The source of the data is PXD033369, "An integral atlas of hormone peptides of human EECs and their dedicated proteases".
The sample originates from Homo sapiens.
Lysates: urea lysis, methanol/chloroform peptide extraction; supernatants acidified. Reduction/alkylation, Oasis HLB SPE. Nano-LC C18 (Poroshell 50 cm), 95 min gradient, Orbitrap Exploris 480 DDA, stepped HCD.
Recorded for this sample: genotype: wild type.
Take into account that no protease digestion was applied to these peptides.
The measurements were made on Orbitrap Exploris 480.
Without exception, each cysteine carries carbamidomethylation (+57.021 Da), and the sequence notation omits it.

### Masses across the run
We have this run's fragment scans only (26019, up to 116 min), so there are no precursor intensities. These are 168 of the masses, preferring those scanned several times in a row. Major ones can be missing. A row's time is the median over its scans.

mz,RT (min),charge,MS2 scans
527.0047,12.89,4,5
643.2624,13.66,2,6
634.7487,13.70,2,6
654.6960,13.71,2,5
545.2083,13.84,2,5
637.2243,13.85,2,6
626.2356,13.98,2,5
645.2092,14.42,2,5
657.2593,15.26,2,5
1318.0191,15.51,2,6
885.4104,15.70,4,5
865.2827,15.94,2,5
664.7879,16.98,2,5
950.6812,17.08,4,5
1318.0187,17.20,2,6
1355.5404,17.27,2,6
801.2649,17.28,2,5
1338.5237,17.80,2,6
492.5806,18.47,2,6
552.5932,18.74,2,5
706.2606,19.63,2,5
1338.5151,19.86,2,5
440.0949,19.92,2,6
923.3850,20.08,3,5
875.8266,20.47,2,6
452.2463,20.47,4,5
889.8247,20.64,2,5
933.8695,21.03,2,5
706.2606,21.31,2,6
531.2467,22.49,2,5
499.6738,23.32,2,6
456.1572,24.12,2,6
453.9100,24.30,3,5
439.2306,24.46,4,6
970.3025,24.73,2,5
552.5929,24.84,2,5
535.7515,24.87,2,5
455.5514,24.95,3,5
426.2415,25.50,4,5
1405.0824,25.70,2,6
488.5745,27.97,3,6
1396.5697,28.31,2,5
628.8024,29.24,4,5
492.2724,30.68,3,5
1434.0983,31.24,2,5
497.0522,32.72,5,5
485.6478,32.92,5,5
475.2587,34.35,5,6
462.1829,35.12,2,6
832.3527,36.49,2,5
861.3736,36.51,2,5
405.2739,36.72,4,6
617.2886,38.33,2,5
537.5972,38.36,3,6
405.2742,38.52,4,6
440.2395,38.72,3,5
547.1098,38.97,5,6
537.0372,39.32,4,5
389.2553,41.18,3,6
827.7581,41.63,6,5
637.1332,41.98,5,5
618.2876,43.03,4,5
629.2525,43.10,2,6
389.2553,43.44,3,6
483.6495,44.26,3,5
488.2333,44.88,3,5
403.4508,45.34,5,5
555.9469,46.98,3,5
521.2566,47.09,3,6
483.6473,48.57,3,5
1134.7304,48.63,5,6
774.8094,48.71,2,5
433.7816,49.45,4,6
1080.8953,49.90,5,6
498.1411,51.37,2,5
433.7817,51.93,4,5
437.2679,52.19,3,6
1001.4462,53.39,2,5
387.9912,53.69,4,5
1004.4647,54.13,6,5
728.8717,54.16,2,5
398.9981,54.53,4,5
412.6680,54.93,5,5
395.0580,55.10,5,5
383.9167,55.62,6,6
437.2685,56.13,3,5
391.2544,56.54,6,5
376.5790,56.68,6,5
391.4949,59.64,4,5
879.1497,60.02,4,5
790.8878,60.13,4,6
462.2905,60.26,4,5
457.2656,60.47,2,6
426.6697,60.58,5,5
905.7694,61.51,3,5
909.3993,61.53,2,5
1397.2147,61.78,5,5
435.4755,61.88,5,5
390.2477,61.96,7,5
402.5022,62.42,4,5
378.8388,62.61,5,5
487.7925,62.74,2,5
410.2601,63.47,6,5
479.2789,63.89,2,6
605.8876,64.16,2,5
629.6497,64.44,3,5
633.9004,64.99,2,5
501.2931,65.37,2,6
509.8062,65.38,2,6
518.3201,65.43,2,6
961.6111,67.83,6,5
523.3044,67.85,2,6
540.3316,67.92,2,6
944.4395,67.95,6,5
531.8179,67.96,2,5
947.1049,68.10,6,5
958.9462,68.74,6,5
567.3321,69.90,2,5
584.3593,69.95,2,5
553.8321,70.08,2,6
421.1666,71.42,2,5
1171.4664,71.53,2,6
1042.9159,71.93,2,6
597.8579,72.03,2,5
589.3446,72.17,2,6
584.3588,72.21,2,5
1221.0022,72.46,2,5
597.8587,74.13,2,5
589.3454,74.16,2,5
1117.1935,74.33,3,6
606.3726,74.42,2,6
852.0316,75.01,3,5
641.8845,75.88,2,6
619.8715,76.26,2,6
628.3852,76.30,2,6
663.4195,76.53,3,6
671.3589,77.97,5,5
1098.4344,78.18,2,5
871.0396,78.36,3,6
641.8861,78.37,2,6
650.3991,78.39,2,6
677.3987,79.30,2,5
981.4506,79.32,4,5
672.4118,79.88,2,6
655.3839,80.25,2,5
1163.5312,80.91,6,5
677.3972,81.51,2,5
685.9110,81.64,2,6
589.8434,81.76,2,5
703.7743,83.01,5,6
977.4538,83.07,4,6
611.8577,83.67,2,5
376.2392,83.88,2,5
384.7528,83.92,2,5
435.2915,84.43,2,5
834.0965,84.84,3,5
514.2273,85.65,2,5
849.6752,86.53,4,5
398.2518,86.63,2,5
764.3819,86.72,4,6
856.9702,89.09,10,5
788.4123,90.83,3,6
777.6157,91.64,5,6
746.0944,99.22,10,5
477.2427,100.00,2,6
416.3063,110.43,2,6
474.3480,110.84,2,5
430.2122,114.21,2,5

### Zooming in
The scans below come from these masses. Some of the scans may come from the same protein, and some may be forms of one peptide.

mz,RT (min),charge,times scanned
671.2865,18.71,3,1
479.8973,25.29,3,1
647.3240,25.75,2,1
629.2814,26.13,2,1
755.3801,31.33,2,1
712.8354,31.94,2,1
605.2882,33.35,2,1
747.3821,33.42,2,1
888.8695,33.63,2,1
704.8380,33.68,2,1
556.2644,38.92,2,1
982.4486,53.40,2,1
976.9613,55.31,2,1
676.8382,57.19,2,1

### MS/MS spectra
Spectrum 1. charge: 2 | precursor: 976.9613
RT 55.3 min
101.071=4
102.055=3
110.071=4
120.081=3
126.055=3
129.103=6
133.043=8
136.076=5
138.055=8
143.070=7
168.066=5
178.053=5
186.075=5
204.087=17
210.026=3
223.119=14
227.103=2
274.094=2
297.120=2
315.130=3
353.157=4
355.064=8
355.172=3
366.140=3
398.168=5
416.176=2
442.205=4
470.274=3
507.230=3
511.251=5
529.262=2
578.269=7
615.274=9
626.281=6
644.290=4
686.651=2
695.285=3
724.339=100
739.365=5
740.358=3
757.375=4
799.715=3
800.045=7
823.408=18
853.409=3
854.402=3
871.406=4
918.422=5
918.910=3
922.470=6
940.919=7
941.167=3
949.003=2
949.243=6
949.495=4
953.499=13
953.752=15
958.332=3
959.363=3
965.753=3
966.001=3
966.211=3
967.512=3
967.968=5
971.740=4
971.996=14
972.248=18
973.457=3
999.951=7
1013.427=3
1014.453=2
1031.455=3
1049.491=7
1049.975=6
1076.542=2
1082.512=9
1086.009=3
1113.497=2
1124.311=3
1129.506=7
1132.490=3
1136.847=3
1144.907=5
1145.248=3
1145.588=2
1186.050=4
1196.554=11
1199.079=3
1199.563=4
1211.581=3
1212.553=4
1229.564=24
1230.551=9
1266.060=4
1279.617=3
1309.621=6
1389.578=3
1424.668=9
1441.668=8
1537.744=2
What each peak is: 101.07: immonium Q | 102.06: a1 | 110.07: immonium H | 133.04: immonium C(cam) | 297.12: b3-H2O | 315.13: b3 | 353.16: internal QSH | 355.17: y3 | 398.17: b4-H2O | 416.18: b4 | 442.21: y4 | 507.23: internal PGQSH | 511.25: b5-H2O | 529.26: b5 | 578.27: internal PGQSHA | 626.28: b6-H2O | 644.29: b6 | 724.34: y7 | 739.37: b7-H2O | 740.36: b7-NH3 | 757.38: b7 | 823.41: y8 | 853.41: b8-H2O | 854.40: b8-NH3 | 871.41: b8 | 922.47: y9 | 967.97: p-H2O 2+ | 1013.43: b9-H2O | 1031.46: b9 | 1082.51: y10 | 1113.50: b10-NH3 | 1196.55: y11 | 1211.58: b11-H2O | 1212.55: b11-NH3 | 1229.56: b11 | 1309.62: y12 | 1424.67: y13 | 1537.74: y14
Best match: EGQTLDLNCVVPGQSHAQ [confident, 99%]
Source protein: Basement membrane-specific heparan sulfate proteoglycan core protein (HSPG2, P98160)

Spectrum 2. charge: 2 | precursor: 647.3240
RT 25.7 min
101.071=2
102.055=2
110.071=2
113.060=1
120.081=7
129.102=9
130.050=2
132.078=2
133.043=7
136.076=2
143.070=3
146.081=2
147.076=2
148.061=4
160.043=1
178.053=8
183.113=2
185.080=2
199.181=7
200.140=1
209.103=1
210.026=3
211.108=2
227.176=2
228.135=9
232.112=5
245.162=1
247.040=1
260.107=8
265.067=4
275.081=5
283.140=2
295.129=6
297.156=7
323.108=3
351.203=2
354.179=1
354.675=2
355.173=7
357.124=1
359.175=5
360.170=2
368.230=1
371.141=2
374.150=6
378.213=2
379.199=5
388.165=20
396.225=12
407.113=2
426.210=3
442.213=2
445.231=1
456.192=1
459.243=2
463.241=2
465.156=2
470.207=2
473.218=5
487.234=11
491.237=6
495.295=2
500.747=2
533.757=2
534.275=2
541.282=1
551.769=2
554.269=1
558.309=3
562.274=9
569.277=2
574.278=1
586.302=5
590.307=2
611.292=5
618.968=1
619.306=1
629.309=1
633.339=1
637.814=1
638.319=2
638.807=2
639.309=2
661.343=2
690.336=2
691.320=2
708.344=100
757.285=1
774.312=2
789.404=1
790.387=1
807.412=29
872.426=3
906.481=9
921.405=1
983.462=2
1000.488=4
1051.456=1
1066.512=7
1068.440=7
What each peak is: 101.07: immonium Q | 110.07: immonium H | 130.05: y1-NH3 | 133.04: immonium C(cam) | 147.08: y1 | 200.14: a2 | 209.10: internal AH | 211.11: b2-NH3 | 228.14: b2 | 232.11: internal CV-CO | 260.11: internal CV | 275.08: internal NC | 283.14: internal PGQ | 354.18: internal PGQA | 354.68: y7 2+ | 355.17: y3 | 359.18: internal CVV | 360.17: a3 | 371.14: b3-NH3 | 374.15: internal NCV | 388.17: b3 | 426.21: y4 | 445.23: y9-NH3 2+ | 470.21: b4-NH3 | 473.22: internal NCVV | 487.23: b4 | 491.24: internal PGQAH | 533.76: y10 2+ | 554.27: y5 | 558.31: a5 | 562.27: internal PGQAHA | 569.28: b5-NH3 | 586.30: b5 | 611.29: y6 | 638.32: p-H2O 2+ | 638.81: p-NH3 2+ | 639.31: p-NH3 2+ M+1 | 691.32: y7-NH3 | 708.34: y7 | 790.39: y8-NH3 | 807.41: y8 | 906.48: y9 | 1066.51: y10
Best match: LNCVVPGQAHAQ [confident, 99%]
Source protein: Basement membrane-specific heparan sulfate proteoglycan core protein (HSPG2, P98160)

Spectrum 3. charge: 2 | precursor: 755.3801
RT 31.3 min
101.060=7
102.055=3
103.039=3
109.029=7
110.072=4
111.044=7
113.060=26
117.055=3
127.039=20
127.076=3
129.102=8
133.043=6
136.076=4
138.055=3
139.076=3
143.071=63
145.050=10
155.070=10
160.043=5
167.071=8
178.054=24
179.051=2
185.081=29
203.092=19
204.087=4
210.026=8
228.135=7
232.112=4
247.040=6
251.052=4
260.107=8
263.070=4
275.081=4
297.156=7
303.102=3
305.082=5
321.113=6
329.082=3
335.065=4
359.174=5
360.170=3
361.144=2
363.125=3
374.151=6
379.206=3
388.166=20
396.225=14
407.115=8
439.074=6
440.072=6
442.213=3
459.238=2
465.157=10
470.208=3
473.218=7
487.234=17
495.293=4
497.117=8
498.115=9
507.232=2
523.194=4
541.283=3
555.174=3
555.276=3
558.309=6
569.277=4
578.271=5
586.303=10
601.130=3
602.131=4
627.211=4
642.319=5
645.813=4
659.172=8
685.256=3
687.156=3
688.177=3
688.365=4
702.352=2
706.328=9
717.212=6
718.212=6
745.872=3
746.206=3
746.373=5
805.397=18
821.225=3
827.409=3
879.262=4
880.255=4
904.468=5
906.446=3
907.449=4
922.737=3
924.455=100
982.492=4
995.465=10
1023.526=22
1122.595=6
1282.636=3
What each peak is: 102.06: y1-H2O | 110.07: immonium H | 133.04: immonium C(cam) | 228.14: b2 | 359.17: internal CVV | 360.17: a3 | 374.15: internal NCV | 388.17: b3 | 459.24: a4 | 470.21: b4-NH3 | 473.22: internal NCVV | 487.23: b4 | 507.23: internal PGQSH | 558.31: a5 | 569.28: b5-NH3 | 578.27: internal PGQSHA | 586.30: b5 | 642.32: y6 | 746.37: p-H2O 2+ | 827.41: y8 | 906.45: y9-H2O | 924.46: y9 | 1023.53: y10 | 1122.60: y11 | 1282.64: y12
Best match: LNCVVPGQSHAQVT [fairly confident, 90%]
Source protein: Basement membrane-specific heparan sulfate proteoglycan core protein (HSPG2, P98160)

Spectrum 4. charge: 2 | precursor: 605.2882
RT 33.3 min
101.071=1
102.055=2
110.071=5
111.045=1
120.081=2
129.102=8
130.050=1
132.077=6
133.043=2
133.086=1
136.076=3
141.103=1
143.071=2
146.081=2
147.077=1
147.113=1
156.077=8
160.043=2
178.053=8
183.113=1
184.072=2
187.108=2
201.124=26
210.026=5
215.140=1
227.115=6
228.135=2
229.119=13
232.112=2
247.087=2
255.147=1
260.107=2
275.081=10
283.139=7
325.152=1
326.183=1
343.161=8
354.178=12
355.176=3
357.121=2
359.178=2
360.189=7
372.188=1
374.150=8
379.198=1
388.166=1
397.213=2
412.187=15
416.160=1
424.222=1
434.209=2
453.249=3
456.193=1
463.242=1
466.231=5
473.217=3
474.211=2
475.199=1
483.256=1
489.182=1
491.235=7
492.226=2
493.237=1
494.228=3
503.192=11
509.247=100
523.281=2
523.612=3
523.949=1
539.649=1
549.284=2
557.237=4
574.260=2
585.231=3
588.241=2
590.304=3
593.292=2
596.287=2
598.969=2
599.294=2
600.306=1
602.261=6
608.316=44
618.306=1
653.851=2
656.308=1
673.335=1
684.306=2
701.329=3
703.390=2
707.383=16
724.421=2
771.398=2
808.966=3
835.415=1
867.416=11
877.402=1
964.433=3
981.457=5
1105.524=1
What each peak is: 101.07: immonium Q | 110.07: immonium H | 133.04: immonium C(cam) | 156.08: y1 | 201.12: a2 | 227.12: y2 | 228.14: internal LN | 229.12: b2 | 232.11: internal CV-CO | 247.09: internal NC-CO | 260.11: internal CV | 275.08: internal NC | 283.14: internal PGQ | 325.15: b3-H2O | 343.16: b3 | 354.18: internal PGQA | 355.18: y3 | 359.18: internal CVV | 374.15: internal NCV | 388.17: internal LNC | 434.21: y8 2+ | 473.22: internal NCVV | 475.20: a4 | 491.24: y9 2+ | 503.19: b4 | 509.25: y5 | 585.23: b5-NH3 | 596.29: p-H2O 2+ | 602.26: b5 | 608.32: y6 | 673.34: a6 | 684.31: b6-NH3 | 701.33: b6 | 707.38: y7 | 867.42: y8 | 964.43: y9-NH3 | 981.46: y9
Best match: DLNCVVPGQAH [confident, 99%]
Source protein: Basement membrane-specific heparan sulfate proteoglycan core protein (HSPG2, P98160)

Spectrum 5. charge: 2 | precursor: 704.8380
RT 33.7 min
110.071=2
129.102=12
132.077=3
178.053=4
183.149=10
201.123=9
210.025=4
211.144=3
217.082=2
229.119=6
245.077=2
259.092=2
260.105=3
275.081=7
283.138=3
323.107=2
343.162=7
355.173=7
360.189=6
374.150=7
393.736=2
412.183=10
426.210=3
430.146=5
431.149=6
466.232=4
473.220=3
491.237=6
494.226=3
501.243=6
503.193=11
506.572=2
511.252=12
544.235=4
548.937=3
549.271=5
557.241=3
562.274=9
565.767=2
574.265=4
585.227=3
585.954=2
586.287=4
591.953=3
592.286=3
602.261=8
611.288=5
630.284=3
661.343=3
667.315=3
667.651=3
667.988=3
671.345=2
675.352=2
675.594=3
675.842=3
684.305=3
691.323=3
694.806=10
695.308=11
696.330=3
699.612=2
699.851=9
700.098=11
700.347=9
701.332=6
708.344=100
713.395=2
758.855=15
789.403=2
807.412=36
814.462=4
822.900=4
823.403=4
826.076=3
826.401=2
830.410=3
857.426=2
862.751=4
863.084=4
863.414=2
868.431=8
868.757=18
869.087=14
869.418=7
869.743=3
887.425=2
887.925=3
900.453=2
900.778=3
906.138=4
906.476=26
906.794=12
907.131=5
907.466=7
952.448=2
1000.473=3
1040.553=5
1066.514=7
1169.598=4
Relative to scan 2, this peptide measures about 115.03 Da heavier. Shared peaks include that scan's y3, y4, y6, y7, y8, y9 and y10. Shifted by that mass: scan 2's b2 to 343.16 (b3 here), b3 to 503.19 (b4 here), b4 to 602.26 (b5 here), b5 to 701.33 (b6 here).
What each peak is: 110.07: immonium H | 201.12: a2 | 229.12: b2 | 283.14: internal PGQ | 343.16: b3 | 355.17: y3 | 374.15: internal NCV | 426.21: y4 | 473.22: internal NCVV | 491.24: internal PGQAH | 503.19: b4 | 562.27: internal PGQAHA | 574.27: a5 | 602.26: b5 | 611.29: y6 | 684.31: b6-NH3 | 691.32: y7-NH3 | 696.33: p-NH3 2+ | 701.33: b6 | 708.34: y7 | 807.41: y8 | 906.48: y9 | 1066.51: y10
Best match: DLNCVVPGQAHAQ [confident, 99%]
Source protein: Basement membrane-specific heparan sulfate proteoglycan core protein (HSPG2, P98160)

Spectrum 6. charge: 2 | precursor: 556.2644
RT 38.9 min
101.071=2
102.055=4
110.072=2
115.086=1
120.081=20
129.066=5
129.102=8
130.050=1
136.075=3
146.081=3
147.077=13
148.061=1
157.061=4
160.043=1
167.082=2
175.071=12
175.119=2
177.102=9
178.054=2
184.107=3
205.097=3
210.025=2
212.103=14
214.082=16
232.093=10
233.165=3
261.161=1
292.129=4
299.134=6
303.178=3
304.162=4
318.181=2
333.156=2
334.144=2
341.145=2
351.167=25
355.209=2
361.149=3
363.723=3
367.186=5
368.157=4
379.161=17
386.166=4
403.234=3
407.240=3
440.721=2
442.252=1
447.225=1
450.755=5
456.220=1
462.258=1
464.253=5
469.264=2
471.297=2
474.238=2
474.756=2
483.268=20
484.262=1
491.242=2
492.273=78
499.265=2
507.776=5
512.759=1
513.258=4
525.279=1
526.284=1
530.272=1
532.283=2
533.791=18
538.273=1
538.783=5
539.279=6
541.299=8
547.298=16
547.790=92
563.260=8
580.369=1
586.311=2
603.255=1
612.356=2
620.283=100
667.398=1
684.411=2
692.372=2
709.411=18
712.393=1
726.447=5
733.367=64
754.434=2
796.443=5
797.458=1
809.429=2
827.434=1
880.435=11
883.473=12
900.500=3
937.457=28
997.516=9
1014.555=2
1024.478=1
What each peak is: 102.06: immonium E | 120.08: immonium F | 130.05: y1-H2O | 147.08: a2 | 148.06: y1 | 157.06: b2-H2O | 175.07: b2 | 214.08: b3-H2O | 232.09: b3 | 292.13: internal SGF | 304.16: y2 | 318.18: internal GFI | 351.17: a4 | 361.15: b4-H2O | 367.19: y6 2+ | 379.16: b4 | 403.23: y3 | 440.72: y7 2+ | 474.24: b5-H2O | 563.26: y4 | 603.26: y5-NH3 | 620.28: y5 | 733.37: y6 | 880.44: y7 | 937.46: y8
Best match: SSGFIGCVRE [confident, 99%]
Source protein: Basement membrane-specific heparan sulfate proteoglycan core protein (HSPG2, P98160)

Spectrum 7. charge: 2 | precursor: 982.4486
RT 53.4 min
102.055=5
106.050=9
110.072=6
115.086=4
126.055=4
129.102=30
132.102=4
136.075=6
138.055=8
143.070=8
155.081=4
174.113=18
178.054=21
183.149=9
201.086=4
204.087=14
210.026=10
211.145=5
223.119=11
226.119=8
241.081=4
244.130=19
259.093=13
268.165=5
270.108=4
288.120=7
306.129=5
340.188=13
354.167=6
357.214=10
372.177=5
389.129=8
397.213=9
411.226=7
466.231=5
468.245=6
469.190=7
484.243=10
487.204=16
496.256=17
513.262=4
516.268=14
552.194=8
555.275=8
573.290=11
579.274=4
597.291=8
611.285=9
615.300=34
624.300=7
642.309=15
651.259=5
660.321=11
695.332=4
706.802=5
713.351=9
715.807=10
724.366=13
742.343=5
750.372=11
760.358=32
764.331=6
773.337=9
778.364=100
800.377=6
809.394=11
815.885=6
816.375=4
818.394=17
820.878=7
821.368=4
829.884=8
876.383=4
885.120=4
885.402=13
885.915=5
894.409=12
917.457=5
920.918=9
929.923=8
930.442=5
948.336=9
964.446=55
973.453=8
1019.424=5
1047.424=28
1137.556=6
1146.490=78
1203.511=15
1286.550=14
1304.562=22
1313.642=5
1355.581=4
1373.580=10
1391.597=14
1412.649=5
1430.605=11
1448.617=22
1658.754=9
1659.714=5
What each peak is: 102.06: immonium E | 106.05: y1 | 110.07: immonium H | 136.08: immonium Y | 268.17: internal GPL | 288.12: y3-H2O | 306.13: y3 | 340.19: internal PLE | 357.21: internal VVGT | 389.13: b4 | 397.21: internal GPLE | 411.23: internal PLEA | 516.27: y5 | 552.19: b5 | 555.28: y6-H2O | 573.29: y6 | 642.31: y7-H2O | 651.26: b6 | 660.32: y7 | 715.81: b14-H2O 2+ | 764.33: b15-H2O 2+ | 773.34: b15 2+ | 800.38: y9-H2O | 818.39: y9 | 820.88: b16-H2O 2+ | 829.88: b16 2+ | 885.40: b17-H2O 2+ | 894.41: b17 2+ | 917.46: y10 | 920.92: b18-H2O 2+ | 929.92: b18 2+ | 1019.42: a9 | 1047.42: b9 | 1146.49: b10 | 1203.51: b11 | 1286.55: b12-H2O | 1304.56: b12 | 1373.58: b13-H2O | 1391.60: b13 | 1430.61: b14-H2O | 1448.62: b14 | 1658.75: b16
Best match: DSGEYVCHVVGTSGPLEAS [fairly confident, 90%]
Source protein: Basement membrane-specific heparan sulfate proteoglycan core protein (HSPG2, P98160)

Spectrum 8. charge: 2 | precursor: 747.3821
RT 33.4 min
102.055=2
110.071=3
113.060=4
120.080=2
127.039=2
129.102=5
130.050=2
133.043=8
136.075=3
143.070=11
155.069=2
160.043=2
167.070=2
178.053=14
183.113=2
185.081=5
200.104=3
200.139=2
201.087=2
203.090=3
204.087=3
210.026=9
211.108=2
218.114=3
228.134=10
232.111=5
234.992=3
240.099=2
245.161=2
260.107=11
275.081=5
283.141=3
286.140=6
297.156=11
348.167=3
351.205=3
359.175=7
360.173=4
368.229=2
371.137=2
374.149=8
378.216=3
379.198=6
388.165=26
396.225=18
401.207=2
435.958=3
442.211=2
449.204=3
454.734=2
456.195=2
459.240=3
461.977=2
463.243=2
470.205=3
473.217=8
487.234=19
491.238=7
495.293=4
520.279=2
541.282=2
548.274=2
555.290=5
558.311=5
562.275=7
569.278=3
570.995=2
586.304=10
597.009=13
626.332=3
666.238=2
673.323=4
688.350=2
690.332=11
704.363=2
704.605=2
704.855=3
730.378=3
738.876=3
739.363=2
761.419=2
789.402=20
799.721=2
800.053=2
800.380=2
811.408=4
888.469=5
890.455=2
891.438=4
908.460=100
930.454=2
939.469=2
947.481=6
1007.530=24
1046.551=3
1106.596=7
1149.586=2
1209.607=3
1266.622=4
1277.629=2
Against scan 2, the neutral mass is about 200.12 Da heavier. Shared peaks include scan 2's b2, b3, b4 and b5. Shifted by that mass, divided by the ion's charge: scan 2's y3 to 555.29 (y5 here), y4 to 626.33 (y6 here), y6 to 811.41 (y8 here), y7 to 908.46 (y9 here), y7 2+ to 454.73 (y9 2+ here).
What each peak is: 102.06: y1-H2O | 110.07: immonium H | 133.04: immonium C(cam) | 200.10: internal QA | 200.14: a2 | 211.11: b2-NH3 | 228.13: b2 | 232.11: internal CV-CO | 260.11: internal CV | 275.08: internal NC | 283.14: internal PGQ | 359.18: internal CVV | 360.17: a3 | 371.14: b3-NH3 | 374.15: internal NCV | 388.17: b3 | 401.21: y4-NH3 | 454.73: y9 2+ | 459.24: a4 | 470.21: b4-NH3 | 473.22: internal NCVV | 487.23: b4 | 491.24: internal PGQAH | 555.29: y5 | 558.31: a5 | 562.28: internal PGQAHA | 569.28: b5-NH3 | 586.30: b5 | 626.33: y6 | 811.41: y8 | 890.46: y9-H2O | 891.44: y9-NH3 | 908.46: y9 | 939.47: b9 | 1007.53: y10 | 1106.60: y11 | 1266.62: y12
Best match: LNCVVPGQAHAQVT [confident, 99%]
Source protein: Basement membrane-specific heparan sulfate proteoglycan core protein (HSPG2, P98160)

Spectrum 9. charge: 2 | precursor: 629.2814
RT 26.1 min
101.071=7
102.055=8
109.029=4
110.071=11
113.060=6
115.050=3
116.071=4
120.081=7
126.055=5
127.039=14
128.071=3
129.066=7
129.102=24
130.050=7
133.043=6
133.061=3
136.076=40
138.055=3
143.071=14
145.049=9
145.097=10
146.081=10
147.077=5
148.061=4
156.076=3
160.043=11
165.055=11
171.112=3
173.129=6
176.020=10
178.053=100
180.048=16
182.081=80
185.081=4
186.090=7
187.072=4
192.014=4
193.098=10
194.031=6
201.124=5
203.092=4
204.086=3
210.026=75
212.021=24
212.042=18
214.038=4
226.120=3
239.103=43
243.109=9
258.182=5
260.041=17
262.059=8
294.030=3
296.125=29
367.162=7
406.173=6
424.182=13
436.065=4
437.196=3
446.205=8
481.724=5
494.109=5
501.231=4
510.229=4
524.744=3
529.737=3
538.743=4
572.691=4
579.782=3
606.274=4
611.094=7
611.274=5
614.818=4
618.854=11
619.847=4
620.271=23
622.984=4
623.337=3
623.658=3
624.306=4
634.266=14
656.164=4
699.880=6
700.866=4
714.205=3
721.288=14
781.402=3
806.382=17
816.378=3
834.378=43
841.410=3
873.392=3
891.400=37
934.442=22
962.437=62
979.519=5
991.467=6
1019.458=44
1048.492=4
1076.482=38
What each peak is: 101.07: internal GA-CO | 102.06: immonium E | 115.05: internal GG | 129.07: internal GA | 133.04: immonium C(cam) | 136.08: immonium Y | 171.11: internal LG | 173.13: internal SL-CO | 182.08: y1 | 201.12: internal SL | 239.10: y2 | 243.11: internal GAGG | 296.13: y3 | 367.16: y4 | 424.18: y5 | 437.20: b8-H2O 2+ | 446.21: b8 2+ | 481.72: b9 2+ | 501.23: b10-H2O 2+ | 510.23: b10 2+ | 529.74: b11-H2O 2+ | 538.74: b11 2+ | 620.27: p-H2O 2+ | 624.31: y7 | 634.27: b5 | 721.29: b6 | 806.38: a7 | 834.38: b7 | 873.39: b8-H2O | 891.40: b8 | 934.44: a9 | 962.44: b9 | 991.47: a10 | 1019.46: b10 | 1048.49: a11 | 1076.48: b11
Best match: SRTCESLGAGGY [confident, 99%]
Source protein: Basement membrane-specific heparan sulfate proteoglycan core protein (HSPG2, P98160)

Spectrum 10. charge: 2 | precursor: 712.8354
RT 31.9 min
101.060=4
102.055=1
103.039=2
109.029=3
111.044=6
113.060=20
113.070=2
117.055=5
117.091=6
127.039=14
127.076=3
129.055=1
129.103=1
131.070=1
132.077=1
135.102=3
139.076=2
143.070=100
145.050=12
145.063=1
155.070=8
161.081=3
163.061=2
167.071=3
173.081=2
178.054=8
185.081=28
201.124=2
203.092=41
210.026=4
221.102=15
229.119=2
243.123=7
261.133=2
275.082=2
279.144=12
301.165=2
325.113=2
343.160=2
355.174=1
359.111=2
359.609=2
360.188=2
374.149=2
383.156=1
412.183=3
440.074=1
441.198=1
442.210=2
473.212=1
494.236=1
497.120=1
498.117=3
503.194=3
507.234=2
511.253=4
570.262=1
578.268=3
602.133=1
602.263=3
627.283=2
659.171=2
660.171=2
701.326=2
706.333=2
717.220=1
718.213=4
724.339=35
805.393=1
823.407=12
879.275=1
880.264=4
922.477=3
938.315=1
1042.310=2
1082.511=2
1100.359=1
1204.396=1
Against scan 1, the neutral mass is about 528.25 Da lighter. Recurring here: scan 1's y3, y4, y7, y8, y9 and y10. Moved by the same mass: that scan's b7 to 229.12 (b2 here), b8 to 343.16 (b3 here), b9 to 503.19 (b4 here), b11 to 701.33 (b6 here).
What each peak is: 201.12: a2 | 229.12: b2 | 343.16: b3 | 355.17: y3 | 442.21: y4 | 503.19: b4 | 570.26: y5 | 602.26: b5 | 627.28: y6 | 701.33: b6 | 706.33: y7-H2O | 724.34: y7 | 805.39: y8-H2O | 823.41: y8 | 922.48: y9 | 1082.51: y10
Best match: DLNCVVPGQSHAQ [confident, 99%]
Source protein: Basement membrane-specific heparan sulfate proteoglycan core protein (HSPG2, P98160)

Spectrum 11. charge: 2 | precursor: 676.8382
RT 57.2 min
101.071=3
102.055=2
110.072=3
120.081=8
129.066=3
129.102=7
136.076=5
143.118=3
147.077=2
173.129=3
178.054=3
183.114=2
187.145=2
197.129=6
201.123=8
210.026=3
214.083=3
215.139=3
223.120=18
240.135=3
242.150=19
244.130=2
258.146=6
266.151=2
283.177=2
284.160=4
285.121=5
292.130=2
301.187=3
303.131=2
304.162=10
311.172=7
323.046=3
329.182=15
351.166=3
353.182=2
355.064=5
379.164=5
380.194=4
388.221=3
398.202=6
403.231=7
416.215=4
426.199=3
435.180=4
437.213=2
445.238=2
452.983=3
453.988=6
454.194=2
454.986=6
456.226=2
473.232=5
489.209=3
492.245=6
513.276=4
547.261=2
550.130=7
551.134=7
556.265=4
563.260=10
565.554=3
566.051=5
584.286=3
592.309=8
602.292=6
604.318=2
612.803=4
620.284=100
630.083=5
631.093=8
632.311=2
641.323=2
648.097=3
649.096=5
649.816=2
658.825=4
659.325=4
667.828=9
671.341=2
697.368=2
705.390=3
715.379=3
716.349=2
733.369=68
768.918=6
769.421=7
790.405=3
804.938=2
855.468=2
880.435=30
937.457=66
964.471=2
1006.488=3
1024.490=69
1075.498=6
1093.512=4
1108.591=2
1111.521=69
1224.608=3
Against scan 6, this peptide measures about 241.15 Da heavier. The peaks in common include that scan's y2, y3, y4, y5, y6, y7 and y8. Shifted by that mass: scan 6's b2 to 416.22 (b5 here), b3 to 473.23 (b6 here).
What each peak is: 101.07: a2 | 102.06: immonium E | 120.08: immonium F | 129.07: b2 | 173.13: internal LS-CO | 183.11: internal LS-H2O | 201.12: internal LS | 240.14: internal GLS-H2O | 242.15: b3 | 258.15: internal GLS | 292.13: internal SGF | 301.19: a4 | 304.16: y2 | 311.17: b4-H2O | 329.18: b4 | 379.16: internal SSGF | 388.22: a5 | 398.20: b5-H2O | 403.23: y3 | 416.22: b5 | 445.24: a6 | 473.23: b6 | 547.26: y10-H2O 2+ | 556.27: y10 2+ | 563.26: y4 | 602.29: b7-H2O | 612.80: y11 2+ | 620.28: y5 | 632.31: y12-H2O 2+ | 641.32: y12 2+ | 667.83: p-H2O 2+ | 715.38: b8-H2O | 733.37: y6 | 790.41: b9 | 880.44: y7 | 937.46: y8 | 1006.49: y9-H2O | 1024.49: y9 | 1093.51: y10-H2O | 1111.52: y10 | 1224.61: y11
Best match: AGLSSGFIGCVRE [confident, 99%]
Source protein: Basement membrane-specific heparan sulfate proteoglycan core protein (HSPG2, P98160)

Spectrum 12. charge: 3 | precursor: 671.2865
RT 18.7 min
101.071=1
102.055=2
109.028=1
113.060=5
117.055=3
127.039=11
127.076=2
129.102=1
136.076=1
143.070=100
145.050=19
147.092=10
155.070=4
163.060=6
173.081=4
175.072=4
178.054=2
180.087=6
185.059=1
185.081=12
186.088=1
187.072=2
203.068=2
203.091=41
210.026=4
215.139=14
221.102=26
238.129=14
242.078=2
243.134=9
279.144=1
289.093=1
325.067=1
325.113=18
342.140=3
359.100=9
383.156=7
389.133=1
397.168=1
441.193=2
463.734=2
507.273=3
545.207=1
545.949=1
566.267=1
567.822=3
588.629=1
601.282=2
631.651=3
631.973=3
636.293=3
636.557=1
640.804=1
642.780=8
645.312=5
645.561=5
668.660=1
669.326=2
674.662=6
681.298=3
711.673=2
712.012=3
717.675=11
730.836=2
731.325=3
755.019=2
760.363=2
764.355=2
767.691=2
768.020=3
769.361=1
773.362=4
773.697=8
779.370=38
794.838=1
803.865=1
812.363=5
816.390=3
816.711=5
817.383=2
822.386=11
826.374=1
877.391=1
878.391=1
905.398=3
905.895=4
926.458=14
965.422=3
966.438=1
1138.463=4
What each peak is: 102.06: immonium E | 136.08: immonium Y | 175.07: a2 | 185.06: b2-H2O | 203.07: b2 | 242.08: b3-H2O | 389.13: b4 | 601.28: y12 2+ | 636.29: y6 | 681.30: y13 2+ | 730.84: y14 2+ | 764.36: y8 | 803.87: y15-NH3 2+ | 812.36: y15 2+ | 878.39: y9 | 905.40: y17 2+ | 905.90: y17 2+ M+1 | 965.42: y10
Best match: DSGEYVCHVSNGAGSRETS [fairly confident, 90%]
Source protein: Basement membrane-specific heparan sulfate proteoglycan core protein (HSPG2, P98160)

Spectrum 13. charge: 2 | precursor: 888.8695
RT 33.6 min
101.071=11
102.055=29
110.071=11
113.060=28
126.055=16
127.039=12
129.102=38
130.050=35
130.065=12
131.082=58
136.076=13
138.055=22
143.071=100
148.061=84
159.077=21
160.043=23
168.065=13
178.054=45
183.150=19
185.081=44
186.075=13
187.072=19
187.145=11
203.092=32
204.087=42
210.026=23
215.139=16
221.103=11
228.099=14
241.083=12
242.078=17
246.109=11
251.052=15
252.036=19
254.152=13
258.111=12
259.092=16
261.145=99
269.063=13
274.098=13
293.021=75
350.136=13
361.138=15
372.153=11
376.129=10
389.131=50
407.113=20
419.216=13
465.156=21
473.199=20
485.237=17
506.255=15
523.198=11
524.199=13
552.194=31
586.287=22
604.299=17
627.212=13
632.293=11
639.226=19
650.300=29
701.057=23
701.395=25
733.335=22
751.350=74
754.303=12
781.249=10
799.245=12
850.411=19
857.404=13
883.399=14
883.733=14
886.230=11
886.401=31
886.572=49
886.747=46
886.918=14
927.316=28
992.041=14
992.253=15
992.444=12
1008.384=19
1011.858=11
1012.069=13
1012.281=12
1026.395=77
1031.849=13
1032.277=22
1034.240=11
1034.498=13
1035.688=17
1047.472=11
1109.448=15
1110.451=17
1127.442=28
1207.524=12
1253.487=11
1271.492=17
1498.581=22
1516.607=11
What each peak is: 101.07: immonium Q | 102.06: immonium E | 130.05: y1-H2O | 136.08: immonium Y | 148.06: y1 | 228.10: internal TGS-H2O | 242.08: b3-H2O | 246.11: internal TGS | 261.15: y2 | 350.14: internal GEY | 361.14: a4 | 376.13: internal SCQ | 389.13: b4 | 419.22: y4 | 506.26: y5 | 524.20: a5 | 552.19: b5 | 632.29: y7-H2O | 639.23: b6 | 650.30: y7 | 733.34: y8-H2O | 751.35: y8 | 781.25: b7-H2O | 799.25: b7 | 850.41: y9 | 927.32: b8 | 1008.38: b9-H2O | 1026.40: b9 | 1127.44: b10 | 1207.52: y12-H2O | 1253.49: b12-H2O | 1271.49: b12 | 1498.58: b15-H2O | 1516.61: b15
Best match: DSGEYSCQVTGSSGTLE [confident, 99%]
Source protein: Basement membrane-specific heparan sulfate proteoglycan core protein (HSPG2, P98160)

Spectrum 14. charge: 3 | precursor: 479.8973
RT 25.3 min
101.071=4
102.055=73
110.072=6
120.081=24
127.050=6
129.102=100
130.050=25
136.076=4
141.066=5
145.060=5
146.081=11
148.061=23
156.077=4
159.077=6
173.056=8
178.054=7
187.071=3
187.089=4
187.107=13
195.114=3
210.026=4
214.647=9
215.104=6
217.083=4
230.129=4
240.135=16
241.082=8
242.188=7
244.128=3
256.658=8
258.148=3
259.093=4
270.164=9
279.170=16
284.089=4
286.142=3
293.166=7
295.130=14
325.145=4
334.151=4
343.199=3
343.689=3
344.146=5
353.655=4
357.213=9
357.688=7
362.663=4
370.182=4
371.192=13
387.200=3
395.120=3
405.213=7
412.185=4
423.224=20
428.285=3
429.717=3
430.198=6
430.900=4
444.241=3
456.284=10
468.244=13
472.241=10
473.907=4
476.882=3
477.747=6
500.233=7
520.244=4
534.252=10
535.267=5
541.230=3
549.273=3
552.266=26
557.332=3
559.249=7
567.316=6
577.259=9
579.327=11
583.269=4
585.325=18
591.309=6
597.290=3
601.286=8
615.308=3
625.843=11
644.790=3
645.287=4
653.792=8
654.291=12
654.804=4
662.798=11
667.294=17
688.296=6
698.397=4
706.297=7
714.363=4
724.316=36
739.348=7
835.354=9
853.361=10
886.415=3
What each peak is: 102.06: immonium E | 120.08: immonium F | 130.05: y1-H2O | 148.06: y1 | 242.19: b2 | 293.17: b5 2+ | 295.13: y2 | 325.15: y5-H2O 2+ | 334.15: y5 2+ | 343.20: internal KDV | 344.15: internal DVE | 353.66: y6-H2O 2+ | 357.21: b3 | 357.69: b6 2+ | 362.66: y6 2+ | 405.21: y3-H2O | 423.22: y3 | 428.29: a4 | 456.28: b4 | 472.24: internal KDVE | 520.24: internal DEKF | 534.25: y4-H2O | 552.27: y4 | 557.33: a5 | 567.32: b5-H2O | 585.33: b5 | 653.79: y11-H2O 2+ | 654.29: y11-NH3 2+ | 662.80: y11 2+ | 667.29: y5 | 706.30: y6-H2O | 714.36: b6 | 724.32: y6 | 835.35: y7-H2O | 853.36: y7 | 886.42: b8
Best match: LKDVEEGDEKFE [confident, 99%]
Source protein: Ribosome maturation protein SBDS (SBDS, Q9Y3A5)

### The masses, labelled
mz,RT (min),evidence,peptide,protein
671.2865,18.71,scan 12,DSGEYVCHVSNGAGSRETS,HSPG2
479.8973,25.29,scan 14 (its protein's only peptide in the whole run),LKDVEEGDEKFE,SBDS (rests on one peptide)
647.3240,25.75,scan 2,LNCVVPGQAHAQ,HSPG2
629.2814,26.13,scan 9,SRTCESLGAGGY,HSPG2
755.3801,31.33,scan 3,LNCVVPGQSHAQVT,HSPG2
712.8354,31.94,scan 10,DLNCVVPGQSHAQ,HSPG2
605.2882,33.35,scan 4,DLNCVVPGQAH,HSPG2
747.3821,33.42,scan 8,LNCVVPGQAHAQVT,HSPG2
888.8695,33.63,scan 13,DSGEYSCQVTGSSGTLE,HSPG2
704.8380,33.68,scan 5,DLNCVVPGQAHAQ,HSPG2
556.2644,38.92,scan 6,SSGFIGCVRE,HSPG2
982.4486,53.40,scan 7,DSGEYVCHVVGTSGPLEAS,HSPG2
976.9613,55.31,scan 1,EGQTLDLNCVVPGQSHAQ,HSPG2
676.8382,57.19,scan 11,AGLSSGFIGCVRE,HSPG2

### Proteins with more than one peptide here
- Scans 1, 2, 3, 4, 5, 6, 7, 8, 9, 10, 11, 12 and 13: 13 peptides of Basement membrane-specific heparan sulfate proteoglycan core protein (HSPG2, P98160). These scans cover residues 1625-1636, 2170-2184, 2212-2230, 2354-2373, 2594-2612, 2887-2903 and 3810-3822 of its 4391 residues.